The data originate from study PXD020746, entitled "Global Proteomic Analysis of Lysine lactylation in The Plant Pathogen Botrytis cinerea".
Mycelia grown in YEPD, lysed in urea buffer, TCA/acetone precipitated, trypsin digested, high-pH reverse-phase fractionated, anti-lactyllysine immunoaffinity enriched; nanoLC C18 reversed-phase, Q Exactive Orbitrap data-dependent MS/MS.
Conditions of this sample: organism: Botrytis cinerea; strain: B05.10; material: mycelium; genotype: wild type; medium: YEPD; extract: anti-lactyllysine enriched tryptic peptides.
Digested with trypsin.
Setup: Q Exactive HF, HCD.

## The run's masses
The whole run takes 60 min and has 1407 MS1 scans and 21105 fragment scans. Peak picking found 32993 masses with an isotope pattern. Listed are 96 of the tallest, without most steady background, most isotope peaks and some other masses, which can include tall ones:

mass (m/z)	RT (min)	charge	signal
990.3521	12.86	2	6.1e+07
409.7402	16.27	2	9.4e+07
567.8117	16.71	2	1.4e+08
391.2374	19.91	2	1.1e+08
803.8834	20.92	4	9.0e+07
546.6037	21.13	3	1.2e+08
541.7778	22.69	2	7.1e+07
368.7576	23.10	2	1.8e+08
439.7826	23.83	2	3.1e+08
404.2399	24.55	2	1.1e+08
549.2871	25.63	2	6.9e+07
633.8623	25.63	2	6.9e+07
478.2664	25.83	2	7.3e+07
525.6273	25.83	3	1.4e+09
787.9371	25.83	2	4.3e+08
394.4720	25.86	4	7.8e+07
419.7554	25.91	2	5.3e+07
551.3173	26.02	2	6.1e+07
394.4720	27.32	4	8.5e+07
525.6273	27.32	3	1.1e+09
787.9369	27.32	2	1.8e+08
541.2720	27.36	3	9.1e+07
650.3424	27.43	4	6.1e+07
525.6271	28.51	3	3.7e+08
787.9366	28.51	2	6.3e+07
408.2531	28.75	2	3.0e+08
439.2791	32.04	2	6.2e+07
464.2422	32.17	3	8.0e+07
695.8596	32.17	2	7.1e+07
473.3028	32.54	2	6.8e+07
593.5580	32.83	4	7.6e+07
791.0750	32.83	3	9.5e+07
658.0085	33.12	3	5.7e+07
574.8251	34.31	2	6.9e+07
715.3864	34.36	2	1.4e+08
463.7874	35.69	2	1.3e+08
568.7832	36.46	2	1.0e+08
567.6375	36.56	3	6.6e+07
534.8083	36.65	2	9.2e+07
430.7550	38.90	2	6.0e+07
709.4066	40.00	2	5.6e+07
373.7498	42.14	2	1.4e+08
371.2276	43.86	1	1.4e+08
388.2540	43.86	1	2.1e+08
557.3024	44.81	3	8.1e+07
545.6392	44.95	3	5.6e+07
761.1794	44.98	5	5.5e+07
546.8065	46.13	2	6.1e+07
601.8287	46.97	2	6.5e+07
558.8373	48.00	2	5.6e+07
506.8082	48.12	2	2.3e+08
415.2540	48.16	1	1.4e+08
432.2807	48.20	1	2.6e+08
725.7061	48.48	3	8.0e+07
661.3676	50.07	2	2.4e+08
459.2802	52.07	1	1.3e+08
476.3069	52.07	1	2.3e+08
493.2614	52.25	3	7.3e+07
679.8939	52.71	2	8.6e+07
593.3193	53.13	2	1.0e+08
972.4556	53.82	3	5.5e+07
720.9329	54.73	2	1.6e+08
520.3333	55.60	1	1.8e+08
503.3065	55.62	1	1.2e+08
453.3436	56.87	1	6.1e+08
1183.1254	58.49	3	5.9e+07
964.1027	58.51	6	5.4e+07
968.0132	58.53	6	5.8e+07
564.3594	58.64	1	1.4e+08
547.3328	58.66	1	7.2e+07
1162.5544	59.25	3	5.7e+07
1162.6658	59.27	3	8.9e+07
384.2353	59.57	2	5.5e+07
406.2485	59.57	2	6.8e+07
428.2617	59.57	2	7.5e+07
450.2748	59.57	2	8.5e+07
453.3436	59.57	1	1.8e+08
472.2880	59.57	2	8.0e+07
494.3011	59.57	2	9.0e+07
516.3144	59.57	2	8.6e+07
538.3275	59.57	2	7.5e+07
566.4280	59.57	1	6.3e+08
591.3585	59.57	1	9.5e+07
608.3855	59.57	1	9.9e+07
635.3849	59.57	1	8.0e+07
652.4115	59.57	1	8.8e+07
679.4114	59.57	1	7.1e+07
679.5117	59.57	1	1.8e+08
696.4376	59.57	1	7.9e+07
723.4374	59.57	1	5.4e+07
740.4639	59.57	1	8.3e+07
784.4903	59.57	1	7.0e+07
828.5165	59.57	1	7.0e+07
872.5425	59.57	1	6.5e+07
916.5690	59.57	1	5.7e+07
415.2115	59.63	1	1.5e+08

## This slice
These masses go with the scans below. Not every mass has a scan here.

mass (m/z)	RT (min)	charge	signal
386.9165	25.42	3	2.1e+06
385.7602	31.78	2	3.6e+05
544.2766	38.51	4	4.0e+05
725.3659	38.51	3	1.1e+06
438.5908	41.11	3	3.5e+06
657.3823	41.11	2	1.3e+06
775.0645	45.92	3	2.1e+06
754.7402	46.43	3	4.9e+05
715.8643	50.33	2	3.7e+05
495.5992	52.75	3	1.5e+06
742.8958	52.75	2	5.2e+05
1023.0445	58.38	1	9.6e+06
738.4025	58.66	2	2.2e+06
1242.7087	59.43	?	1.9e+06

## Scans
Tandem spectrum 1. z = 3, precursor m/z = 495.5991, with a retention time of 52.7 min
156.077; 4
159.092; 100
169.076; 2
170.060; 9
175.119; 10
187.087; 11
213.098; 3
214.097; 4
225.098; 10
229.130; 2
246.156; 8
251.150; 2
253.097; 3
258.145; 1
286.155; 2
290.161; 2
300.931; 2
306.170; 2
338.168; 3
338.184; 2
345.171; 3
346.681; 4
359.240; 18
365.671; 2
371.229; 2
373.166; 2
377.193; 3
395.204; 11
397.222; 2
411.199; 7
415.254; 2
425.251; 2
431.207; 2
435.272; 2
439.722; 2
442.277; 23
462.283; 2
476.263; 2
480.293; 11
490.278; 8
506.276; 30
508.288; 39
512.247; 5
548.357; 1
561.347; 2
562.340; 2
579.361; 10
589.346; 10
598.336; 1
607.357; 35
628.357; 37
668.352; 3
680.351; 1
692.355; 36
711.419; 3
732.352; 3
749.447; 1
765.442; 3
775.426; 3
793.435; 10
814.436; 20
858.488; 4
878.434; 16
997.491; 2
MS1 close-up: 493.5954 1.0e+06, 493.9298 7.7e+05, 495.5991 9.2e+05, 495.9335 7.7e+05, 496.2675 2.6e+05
Peptide: HSIGLVWWM[Oxidation]LAR
Confidence in the match: very high
Competing matches: none found
Peaks accounted for: 159.092: imm. W | 508.288: b5 | 628.357: y5-CH4SO | 692.355: y5 | 607.357: b6 | 506.276: y4 | 442.277: y4-CH4SO | 814.436: y6-CH4SO | 359.240: y3 | 878.434: y6 | 480.293: a5 | 395.204: b4 | 793.435: b7 | 225.098: b2 | 589.346: b6-H2O | 175.119: y1 | 579.361: a6 | 246.156: y2 | 490.278: b5-H2O | 346.681: y5 2+ | 765.442: a7 | 338.168: y5-NH3 2+ | 775.426: b7-H2O | 345.171: int. WW-CO | 377.193: b4-H2O | 431.207: y6-NH3 2+ | 373.166: int. WW | 338.184: b3 | 229.130: y2-NH3 | 439.722: y6 2+ | 286.155: int. VW | 371.229: int. SIGL | 397.222: b7 2+ | 258.145: int. SIG

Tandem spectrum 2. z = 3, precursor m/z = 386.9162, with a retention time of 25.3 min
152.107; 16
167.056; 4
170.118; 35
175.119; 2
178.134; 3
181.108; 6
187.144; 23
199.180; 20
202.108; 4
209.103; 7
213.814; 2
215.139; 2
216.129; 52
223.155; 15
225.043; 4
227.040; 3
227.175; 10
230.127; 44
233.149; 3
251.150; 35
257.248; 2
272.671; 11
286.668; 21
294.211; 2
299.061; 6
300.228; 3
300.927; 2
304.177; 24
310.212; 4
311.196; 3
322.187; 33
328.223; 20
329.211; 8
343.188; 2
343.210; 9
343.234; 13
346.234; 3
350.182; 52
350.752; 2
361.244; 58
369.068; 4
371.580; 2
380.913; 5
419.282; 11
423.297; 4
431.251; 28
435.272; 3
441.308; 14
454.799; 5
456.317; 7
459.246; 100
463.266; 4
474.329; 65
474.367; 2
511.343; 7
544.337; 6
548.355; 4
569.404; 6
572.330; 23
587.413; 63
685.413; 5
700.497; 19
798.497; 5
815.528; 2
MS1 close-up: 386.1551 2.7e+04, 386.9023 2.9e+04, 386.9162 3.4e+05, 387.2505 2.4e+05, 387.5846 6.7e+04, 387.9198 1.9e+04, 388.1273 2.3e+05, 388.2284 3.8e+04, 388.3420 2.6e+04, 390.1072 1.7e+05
Peptide: HLAHLLLKK[hydroxyisobutyryl]
Confidence in the match: moderate
Competing matches: HLAHLLLK[hydroxyisobutyryl]K (very low)
Peaks accounted for, assuming the first: 459.246: b4 | 474.329: y3 | 587.413: y4 | 361.244: y2 | 230.127: b4 2+ | 251.150: b2 | 322.187: b3 | 431.251: a4 | 304.177: b3-H2O | 572.330: b5 | 286.668: b5 2+ | 199.180: int. LL-CO | 700.497: y5 | 223.155: a2 | 343.234: y2-H2O | 419.282: y6 2+ | 227.175: int. LL | 343.210: b6 2+ | 209.103: int. AH | 511.343: y8 2+ | 456.317: y3-H2O | 544.337: a5 | 181.108: int. AH-CO | 569.404: y4-H2O | 380.913: precursor-H2O 3+ | 685.413: b6 | 798.497: b7 | 454.799: y7 2+ | 435.272: int. LAHL | 233.149: y1 | 215.139: y1-H2O | 294.211: y4 2+ | 350.752: y5 2+

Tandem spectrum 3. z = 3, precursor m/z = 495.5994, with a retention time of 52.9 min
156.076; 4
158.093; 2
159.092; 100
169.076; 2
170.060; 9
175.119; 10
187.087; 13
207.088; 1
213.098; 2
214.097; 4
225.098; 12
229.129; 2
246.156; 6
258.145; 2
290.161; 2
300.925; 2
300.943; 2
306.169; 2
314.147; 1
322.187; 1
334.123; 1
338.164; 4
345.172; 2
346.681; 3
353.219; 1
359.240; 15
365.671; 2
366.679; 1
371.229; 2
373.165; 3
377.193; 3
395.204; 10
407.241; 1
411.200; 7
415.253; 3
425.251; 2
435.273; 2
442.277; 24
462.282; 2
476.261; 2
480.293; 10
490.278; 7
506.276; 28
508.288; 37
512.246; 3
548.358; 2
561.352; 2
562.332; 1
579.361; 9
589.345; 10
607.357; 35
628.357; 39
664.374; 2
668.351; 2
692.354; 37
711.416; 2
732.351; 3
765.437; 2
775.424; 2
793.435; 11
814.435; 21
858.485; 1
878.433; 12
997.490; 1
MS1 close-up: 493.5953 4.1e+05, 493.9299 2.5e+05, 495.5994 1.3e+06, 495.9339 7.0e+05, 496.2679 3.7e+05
The same precursor as scan 1 and at about the same time. The peaks in common include that scan's b7, y1, y2, y3, y4, y5, y5 2+ and y6.
Peptide: HSIGLVWWM[Oxidation]LAR
Confidence in the match: very high
Competing matches: none found
Peaks accounted for: 159.092: imm. W | 628.357: y5-CH4SO | 692.354: y5 | 508.288: b5 | 607.357: b6 | 506.276: y4 | 442.277: y4-CH4SO | 814.435: y6-CH4SO | 359.240: y3 | 878.433: y6 | 225.098: b2 | 793.435: b7 | 480.293: a5 | 175.119: y1 | 589.345: b6-H2O | 395.204: b4 | 579.361: a6 | 490.278: b5-H2O | 246.156: y2 | 338.164: y5-NH3 2+ | 346.681: y5 2+ | 373.165: int. WW | 377.193: b4-H2O | 775.424: b7-H2O | 765.437: a7 | 345.172: int. WW-CO | 229.129: y2-NH3 | 258.145: int. SIG | 371.229: int. SIGL | 158.093: y1-NH3 | 207.088: b2-H2O | 334.123: int. WM[Oxidation]

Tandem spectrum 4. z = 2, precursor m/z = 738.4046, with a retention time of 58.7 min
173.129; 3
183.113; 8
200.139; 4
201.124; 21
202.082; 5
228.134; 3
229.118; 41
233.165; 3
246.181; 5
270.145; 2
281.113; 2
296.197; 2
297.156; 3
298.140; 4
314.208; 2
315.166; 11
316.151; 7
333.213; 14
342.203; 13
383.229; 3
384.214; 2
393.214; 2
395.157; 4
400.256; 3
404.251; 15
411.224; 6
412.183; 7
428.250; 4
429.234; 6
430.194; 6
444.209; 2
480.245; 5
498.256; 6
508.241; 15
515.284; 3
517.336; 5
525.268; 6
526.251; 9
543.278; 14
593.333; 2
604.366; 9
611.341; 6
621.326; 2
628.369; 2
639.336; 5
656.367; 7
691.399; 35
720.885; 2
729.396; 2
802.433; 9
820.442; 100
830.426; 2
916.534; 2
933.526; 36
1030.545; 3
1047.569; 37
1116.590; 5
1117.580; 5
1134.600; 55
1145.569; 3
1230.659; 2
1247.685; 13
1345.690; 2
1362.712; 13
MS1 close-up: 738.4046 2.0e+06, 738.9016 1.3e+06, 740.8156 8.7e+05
Peptide: IDLSNIESSIASVK
Confidence in the match: very high
Competing matches: none found
Peaks accounted for: 820.442: y8 | 1134.600: y11 | 229.118: b2 | 1047.569: y10 | 933.526: y9 | 691.399: y7 | 201.124: a2 | 404.251: y4 | 543.278: b5 | 333.213: y3 | 1362.712: y13 | 1247.685: y12 | 342.203: b3 | 315.166: int. LSN | 802.433: y8-H2O | 604.366: y6 | 526.251: b5-NH3 | 656.367: b6 | 316.151: int. DLS | 525.268: b5-H2O | 411.224: b4-H2O | 430.194: int. DLSN | 429.234: b4 | 246.181: y2 | 517.336: y5 | 1117.580: y11-NH3 | 202.082: int. SN | 639.336: b6-NH3 | 1116.590: y11-H2O | 428.250: int. LSNI | 200.139: int. NI-CO | 298.140: int. DLS-H2O | 228.134: int. NI | 1030.545: y10-NH3 | 297.156: int. LSN-H2O | 515.284: y10-H2O 2+ | 1345.690: y13-NH3 | 628.369: a6 | 729.396: precursor-H2O 2+ | 444.209: int. SNIE | 1230.659: y12-NH3 | 314.208: a3

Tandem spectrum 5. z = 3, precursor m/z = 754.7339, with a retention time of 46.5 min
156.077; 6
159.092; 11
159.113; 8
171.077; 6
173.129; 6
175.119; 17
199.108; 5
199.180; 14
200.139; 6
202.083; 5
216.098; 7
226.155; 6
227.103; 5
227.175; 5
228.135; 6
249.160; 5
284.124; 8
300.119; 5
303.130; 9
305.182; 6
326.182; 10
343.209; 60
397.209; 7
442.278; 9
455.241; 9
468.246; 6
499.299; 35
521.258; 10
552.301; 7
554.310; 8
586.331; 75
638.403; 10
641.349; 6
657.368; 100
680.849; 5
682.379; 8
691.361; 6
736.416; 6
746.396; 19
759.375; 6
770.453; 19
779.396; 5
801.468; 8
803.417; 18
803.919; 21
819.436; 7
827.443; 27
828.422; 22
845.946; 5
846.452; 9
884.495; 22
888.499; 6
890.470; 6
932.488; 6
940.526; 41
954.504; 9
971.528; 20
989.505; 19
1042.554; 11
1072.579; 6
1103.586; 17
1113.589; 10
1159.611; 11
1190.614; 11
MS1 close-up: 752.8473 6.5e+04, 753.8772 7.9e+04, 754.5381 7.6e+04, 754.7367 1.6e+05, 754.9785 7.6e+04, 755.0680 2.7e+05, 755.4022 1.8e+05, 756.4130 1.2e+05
Peptide: SGASPKLWIYSTSNLASGVPAR
Confidence in the match: very high
Competing matches: none found
Peaks accounted for: 657.368: y7 | 586.331: y6 | 343.209: y3 | 940.526: b9 | 499.299: y5 | 827.443: b8 | 884.495: y9 | 803.919: b15 2+ isotope | 971.528: y10 | 770.453: y8 | 803.417: b15 2+ | 1103.586: b10 | 175.119: y1 | 1159.611: y12 | 1190.614: b11 | 159.092: imm. W | 638.403: int. PKLWI | 326.182: y3-NH3 | 954.504: y10-NH3 | 303.130: b4 | 442.278: y4 | 801.468: int. PKLWIY | 552.301: b10 2+ | 216.098: b3 | 1072.579: y11 | 200.139: int. NL-CO | 228.135: int. NL | 226.155: int. PK | 202.083: int. SN | 680.849: b13-H2O 2+

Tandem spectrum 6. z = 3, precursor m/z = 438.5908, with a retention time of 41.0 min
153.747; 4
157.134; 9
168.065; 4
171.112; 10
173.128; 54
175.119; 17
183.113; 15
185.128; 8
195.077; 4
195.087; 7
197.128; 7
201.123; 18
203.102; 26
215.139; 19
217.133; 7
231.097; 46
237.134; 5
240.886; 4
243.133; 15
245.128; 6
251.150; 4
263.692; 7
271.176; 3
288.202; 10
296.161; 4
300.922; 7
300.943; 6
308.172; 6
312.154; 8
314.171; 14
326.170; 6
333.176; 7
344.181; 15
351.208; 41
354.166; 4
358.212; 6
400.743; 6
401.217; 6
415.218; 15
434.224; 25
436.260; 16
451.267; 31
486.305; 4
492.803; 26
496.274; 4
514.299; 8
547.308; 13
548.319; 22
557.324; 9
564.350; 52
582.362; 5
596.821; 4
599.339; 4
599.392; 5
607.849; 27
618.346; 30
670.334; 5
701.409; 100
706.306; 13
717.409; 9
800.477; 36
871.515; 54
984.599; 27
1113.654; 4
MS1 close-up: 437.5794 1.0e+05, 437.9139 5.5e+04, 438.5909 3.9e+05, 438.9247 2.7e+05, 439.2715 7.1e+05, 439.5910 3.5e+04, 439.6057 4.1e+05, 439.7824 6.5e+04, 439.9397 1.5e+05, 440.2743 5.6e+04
Peptide: VTELAVHLYLR
Confidence in the match: high
Competing matches: none found
Peaks accounted for: 701.409: y5 | 173.128: a2 | 871.515: y7 | 564.350: y4 | 231.097: int. TE | 351.208: y5 2+ | 800.477: y6 | 451.267: y3 | 607.849: y10 2+ | 984.599: y8 | 492.803: y8 2+ | 203.102: int. TE-CO | 548.319: y9-H2O 2+ | 215.139: int. EL-CO | 201.123: b2 | 175.119: y1 | 436.260: y7 2+ | 243.133: int. EL | 415.218: int. TELA | 183.113: b2-H2O | 344.181: int. TEL | 314.171: int. ELA | 288.202: y2 | 171.112: int. AV | 157.134: int. LA-CO | 557.324: y9 2+ | 185.128: int. LA | 312.154: b3-H2O | 400.743: y6 2+ | 326.170: int. TEL-H2O | 308.172: int. AVH | 237.134: int. VH | 251.150: int. HL | 296.161: int. ELA-H2O | 599.339: y10-NH3 2+ | 496.274: b5-H2O | 271.176: y2-NH3

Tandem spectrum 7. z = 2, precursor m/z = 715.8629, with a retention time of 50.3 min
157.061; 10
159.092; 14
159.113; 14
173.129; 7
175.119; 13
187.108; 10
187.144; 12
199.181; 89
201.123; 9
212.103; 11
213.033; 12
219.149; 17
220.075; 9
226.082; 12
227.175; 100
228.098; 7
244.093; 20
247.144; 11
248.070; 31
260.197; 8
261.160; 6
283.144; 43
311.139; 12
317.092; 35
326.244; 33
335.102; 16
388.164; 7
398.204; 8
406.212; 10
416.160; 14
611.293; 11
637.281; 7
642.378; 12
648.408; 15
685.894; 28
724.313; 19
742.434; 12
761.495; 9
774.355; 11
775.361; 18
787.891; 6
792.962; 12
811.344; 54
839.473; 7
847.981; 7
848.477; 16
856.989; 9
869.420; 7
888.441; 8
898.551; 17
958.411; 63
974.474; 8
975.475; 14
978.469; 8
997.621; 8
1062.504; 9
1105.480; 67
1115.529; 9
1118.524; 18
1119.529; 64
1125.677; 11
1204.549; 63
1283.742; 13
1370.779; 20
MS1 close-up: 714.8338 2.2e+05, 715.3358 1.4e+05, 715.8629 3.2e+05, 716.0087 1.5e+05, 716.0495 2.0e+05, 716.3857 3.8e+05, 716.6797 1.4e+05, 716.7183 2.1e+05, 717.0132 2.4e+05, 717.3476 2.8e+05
Peptide: IIVFFSSC[Carbamidomethyl]AC[Carbamidomethyl]VK
Confidence in the match: very high
Competing matches: none found
Peaks accounted for: 227.175: b2 | 199.181: a2 | 1105.480: y9 | 958.411: y8 | 1204.549: y10 | 811.344: y7 | 326.244: b3 | 724.313: y6 | 219.149: int. VF-CO | 247.144: int. VF | 406.212: y3 | 637.281: y5
Further peaks fit a co-eluting peptide: SC[Carbamidomethyl]SVQTISGTGAVHLGALFIK, 3+, precursor 716.05. Ions: 248.070: b2 | 260.197: y2 | 335.102: b3 | 648.408: y6 | 761.495: y7 | 898.551: y8 | 997.621: y9 | 1125.677: y11 | 1283.742: y13 | 1370.779: y14

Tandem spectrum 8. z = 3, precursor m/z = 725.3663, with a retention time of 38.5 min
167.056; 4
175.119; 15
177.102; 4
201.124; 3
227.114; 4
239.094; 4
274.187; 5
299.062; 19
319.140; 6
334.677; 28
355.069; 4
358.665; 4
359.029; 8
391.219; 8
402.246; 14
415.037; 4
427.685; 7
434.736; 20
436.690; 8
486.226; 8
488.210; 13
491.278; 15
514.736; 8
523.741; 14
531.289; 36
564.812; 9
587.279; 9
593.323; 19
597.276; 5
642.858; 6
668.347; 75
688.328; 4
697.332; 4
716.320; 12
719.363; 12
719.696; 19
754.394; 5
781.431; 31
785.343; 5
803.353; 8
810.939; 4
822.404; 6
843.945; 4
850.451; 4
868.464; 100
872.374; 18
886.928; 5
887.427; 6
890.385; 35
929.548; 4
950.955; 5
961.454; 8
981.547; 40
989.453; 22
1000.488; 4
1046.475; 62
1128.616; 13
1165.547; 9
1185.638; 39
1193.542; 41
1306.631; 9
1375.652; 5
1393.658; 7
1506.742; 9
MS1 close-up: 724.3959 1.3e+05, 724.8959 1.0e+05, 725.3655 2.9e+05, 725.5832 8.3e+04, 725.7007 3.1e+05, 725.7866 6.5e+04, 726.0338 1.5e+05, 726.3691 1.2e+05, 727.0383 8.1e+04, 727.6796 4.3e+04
Peptide: SREDVESSVGFLSLHEQVR
Confidence in the match: very high
Competing matches: none found
Peaks accounted for: 868.464: y7 | 668.347: y5 | 1046.475: b10 | 1193.542: b11 | 981.547: y8 | 1185.638: y10 | 531.289: y4 | 890.385: b8 | 781.431: y6 | 334.677: y5 2+ | 989.453: b9 | 434.736: y7 2+ | 593.323: y10 2+ | 719.696: precursor-NH3 3+ | 872.374: b8-H2O | 491.278: y8 2+ | 175.119: y1 | 523.741: b10 2+ | 402.246: y3 | 1128.616: y9 | 488.210: b4 | 716.320: b6 | 719.363: precursor-H2O 3+ | 564.812: y9 2+ | 1306.631: b12 | 587.279: b5 | 1506.742: b14 | 1165.547: a11 | 436.690: b8-H2O 2+ | 803.353: b7 | 391.219: y6 2+ | 486.226: b9-H2O 2+ | 514.736: b10-H2O 2+ | 961.454: a9 | 1393.658: b13 | 822.404: b15 2+ | 887.427: b16 2+ isotope | 642.858: y11 2+ | 950.955: b17 2+ | 1375.652: b13-H2O | 274.187: y2 | 886.928: b16 2+ | 785.343: b7-H2O | 597.276: b11 2+ | 358.665: b6 2+ | 1000.488: b18 2+ | 227.114: b2-NH3 | 850.451: y7-H2O | 843.945: y15 2+ | 697.332: b13 2+ | 688.328: b13-H2O 2+ | 201.124: int. LS

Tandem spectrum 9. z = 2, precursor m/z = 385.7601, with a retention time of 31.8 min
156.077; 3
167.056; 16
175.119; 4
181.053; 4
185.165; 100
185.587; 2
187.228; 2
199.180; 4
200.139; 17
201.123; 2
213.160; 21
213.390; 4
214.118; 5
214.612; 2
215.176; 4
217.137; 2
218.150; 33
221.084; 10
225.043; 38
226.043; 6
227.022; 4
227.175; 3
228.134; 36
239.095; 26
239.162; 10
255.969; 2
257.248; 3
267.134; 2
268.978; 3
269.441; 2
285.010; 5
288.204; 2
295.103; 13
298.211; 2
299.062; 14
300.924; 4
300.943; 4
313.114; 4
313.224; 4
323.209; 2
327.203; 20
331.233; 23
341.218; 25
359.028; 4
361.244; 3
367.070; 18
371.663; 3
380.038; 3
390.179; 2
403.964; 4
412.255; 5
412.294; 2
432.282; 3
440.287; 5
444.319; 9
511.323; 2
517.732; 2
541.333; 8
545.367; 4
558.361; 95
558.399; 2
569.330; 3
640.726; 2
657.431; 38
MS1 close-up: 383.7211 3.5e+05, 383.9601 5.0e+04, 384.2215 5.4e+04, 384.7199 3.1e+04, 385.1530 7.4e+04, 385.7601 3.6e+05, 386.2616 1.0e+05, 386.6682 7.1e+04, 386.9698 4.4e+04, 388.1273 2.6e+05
Peptide: LVNLIAK
Confidence in the match: high
Competing matches: none found
Peaks accounted for: 185.165: a2 | 558.361: y5 | 657.431: y6 | 228.134: int. NL | 218.150: y2 | 341.218: int. NLI | 331.233: y3 | 213.160: b2 | 327.203: b3 | 200.139: y2-H2O | 444.319: y4 | 541.333: y5-NH3 | 440.287: b4 | 214.118: int. VN | 412.255: int. NLIA | 199.180: int. LI-CO | 313.224: y3-H2O | 227.175: int. LI | 412.294: a4 | 298.211: int. LIA | 201.123: y2-NH3

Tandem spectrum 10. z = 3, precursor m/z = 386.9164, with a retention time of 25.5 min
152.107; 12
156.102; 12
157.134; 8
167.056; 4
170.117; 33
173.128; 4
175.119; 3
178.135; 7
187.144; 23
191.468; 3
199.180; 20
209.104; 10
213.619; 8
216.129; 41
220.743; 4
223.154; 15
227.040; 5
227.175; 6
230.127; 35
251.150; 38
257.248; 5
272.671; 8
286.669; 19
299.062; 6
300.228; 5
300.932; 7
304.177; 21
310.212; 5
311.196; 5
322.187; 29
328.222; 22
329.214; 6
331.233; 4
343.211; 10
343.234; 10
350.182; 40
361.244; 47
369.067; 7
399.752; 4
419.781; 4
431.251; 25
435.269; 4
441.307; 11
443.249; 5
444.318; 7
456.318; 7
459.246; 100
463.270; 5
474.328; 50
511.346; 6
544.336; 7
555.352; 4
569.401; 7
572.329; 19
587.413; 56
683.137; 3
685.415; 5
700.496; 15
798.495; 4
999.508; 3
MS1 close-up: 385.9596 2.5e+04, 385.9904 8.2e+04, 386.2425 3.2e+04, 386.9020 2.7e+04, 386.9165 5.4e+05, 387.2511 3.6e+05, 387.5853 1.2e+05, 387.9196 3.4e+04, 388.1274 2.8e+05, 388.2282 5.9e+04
Peptide: HLAHLLLK[hydroxyisobutyryl]K
Confidence in the match: moderate
Competing matches: HLAHLLLKK[hydroxyisobutyryl] (very low)
Peaks accounted for, assuming the first: 459.246: b4 | 587.413: y4 | 474.328: y3 | 361.244: y2 | 251.150: b2 | 230.127: b4 2+ | 322.187: b3 | 431.251: a4 | 328.222: int. LK[hydroxyisobutyryl] | 304.177: b3-H2O | 199.180: int. LL-CO | 286.669: b5 2+ | 572.329: b5 | 223.154: a2 | 700.496: y5 | 441.307: int. LLK[hydroxyisobutyryl] | 209.104: int. AH | 343.234: y2-H2O | 343.211: b6 2+ | 544.336: a5 | 456.318: y3-H2O | 569.401: y4-H2O | 511.346: y8 2+ | 227.175: int. LL | 685.415: b6 | 300.228: int. LK[hydroxyisobutyryl]-CO | 435.269: int. LAHL | 399.752: b7 2+ | 798.495: b7

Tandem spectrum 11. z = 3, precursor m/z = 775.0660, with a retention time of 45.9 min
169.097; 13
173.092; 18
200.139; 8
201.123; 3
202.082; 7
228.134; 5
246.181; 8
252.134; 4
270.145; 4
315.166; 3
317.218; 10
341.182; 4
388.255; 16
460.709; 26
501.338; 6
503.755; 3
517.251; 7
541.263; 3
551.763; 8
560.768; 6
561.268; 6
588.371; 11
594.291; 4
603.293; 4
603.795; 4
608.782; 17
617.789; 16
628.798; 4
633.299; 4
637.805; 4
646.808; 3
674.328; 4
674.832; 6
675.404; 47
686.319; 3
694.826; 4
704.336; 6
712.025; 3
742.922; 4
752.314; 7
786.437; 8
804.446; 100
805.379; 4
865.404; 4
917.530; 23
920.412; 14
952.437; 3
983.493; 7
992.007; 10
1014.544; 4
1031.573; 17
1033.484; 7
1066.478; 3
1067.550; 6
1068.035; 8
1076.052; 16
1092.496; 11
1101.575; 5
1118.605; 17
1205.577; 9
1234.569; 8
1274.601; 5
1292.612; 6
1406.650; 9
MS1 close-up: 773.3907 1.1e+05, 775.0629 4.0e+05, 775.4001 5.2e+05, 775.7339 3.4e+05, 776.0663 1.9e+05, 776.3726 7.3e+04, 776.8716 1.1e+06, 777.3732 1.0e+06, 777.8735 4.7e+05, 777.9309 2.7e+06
Peptide: ATPAPTHEATDLSNIESSIAAVK
Confidence in the match: very high
Competing matches: none found
Peaks accounted for: 804.446: y8 | 675.404: y7 | 917.530: y9 | 173.092: b2 | 1031.573: y10 | 1118.605: y11 | 1076.052: y21 2+ | 388.255: y4 | 169.097: int. PA | 588.371: y6 | 1092.496: b11 | 317.218: y3 | 992.007: y19 2+ | 1406.650: b14 | 1205.577: b12 | 246.181: y2 | 786.437: y8-H2O | 200.139: int. NI-CO | 983.493: y19-NH3 2+ | 202.082: int. SN | 1292.612: b13 | 501.338: y5 | 1274.601: b13-H2O | 228.134: int. NI | 1101.575: y11-NH3 | 633.299: int. PAPTHE | 341.182: b4 | 270.145: b3 | 603.795: b12 2+ isotope | 603.293: b12 2+ | 805.379: b8 | 637.805: b13-H2O 2+ | 694.826: b14-H2O 2+ | 1014.544: y10-NH3 | 252.134: b3-H2O | 594.291: b12-H2O 2+ | 201.123: int. LS | 315.166: int. LSN | 646.808: b13 2+

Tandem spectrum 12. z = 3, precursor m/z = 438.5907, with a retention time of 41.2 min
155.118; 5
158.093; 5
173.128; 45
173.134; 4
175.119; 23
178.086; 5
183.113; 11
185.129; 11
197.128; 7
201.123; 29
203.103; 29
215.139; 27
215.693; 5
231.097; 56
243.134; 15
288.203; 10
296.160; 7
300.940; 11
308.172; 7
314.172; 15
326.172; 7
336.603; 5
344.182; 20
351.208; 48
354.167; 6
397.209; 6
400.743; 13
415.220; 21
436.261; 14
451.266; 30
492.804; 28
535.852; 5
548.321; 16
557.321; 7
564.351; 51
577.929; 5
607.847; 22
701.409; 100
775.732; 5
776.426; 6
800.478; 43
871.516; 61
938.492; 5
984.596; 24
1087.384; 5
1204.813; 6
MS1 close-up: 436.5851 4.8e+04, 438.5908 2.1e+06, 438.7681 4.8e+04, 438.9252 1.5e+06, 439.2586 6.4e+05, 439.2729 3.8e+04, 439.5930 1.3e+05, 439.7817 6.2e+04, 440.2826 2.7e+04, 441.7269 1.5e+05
Same precursor as scan 6 and at about the same time. Recurring here: that scan's y6, y6 2+, y7, y7 2+, y8, y8 2+, y9 2+ and y10 2+.
Peptide: VTELAVHLYLR
Confidence in the match: high
Competing matches: none found
Peaks accounted for: 701.409: y5 | 871.516: y7 | 231.097: int. TE | 564.351: y4 | 351.208: y5 2+ | 173.128: a2 | 800.478: y6 | 451.266: y3 | 201.123: b2 | 203.103: int. TE-CO | 492.804: y8 2+ | 215.139: int. EL-CO | 984.596: y8 | 175.119: y1 | 607.847: y10 2+ | 415.220: int. TELA | 344.182: int. TEL | 548.321: y9-H2O 2+ | 314.172: int. ELA | 243.134: int. EL | 436.261: y7 2+ | 400.743: y6 2+ | 185.129: int. LA | 183.113: b2-H2O | 288.203: y2 | 308.172: int. AVH | 296.160: int. ELA-H2O | 326.172: int. TEL-H2O | 557.321: y9 2+ | 158.093: y1-NH3

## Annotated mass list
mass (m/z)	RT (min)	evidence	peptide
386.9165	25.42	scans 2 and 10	HLAHLLLK[hydroxyisobutyryl]K (site uncertain)
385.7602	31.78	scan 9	LVNLIAK
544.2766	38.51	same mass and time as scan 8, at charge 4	SREDVESSVGFLSLHEQVR
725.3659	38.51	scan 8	SREDVESSVGFLSLHEQVR
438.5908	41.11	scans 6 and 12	VTELAVHLYLR
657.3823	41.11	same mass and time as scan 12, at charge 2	VTELAVHLYLR
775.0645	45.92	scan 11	ATPAPTHEATDLSNIESSIAAVK
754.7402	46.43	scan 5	SGASPKLWIYSTSNLASGVPAR
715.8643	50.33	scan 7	IIVFFSSC[Carbamidomethyl]AC[Carbamidomethyl]VK
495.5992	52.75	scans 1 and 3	HSIGLVWWM[Oxidation]LAR
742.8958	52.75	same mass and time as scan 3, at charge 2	HSIGLVWWM[Oxidation]LAR
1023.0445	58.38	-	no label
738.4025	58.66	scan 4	IDLSNIESSIASVK
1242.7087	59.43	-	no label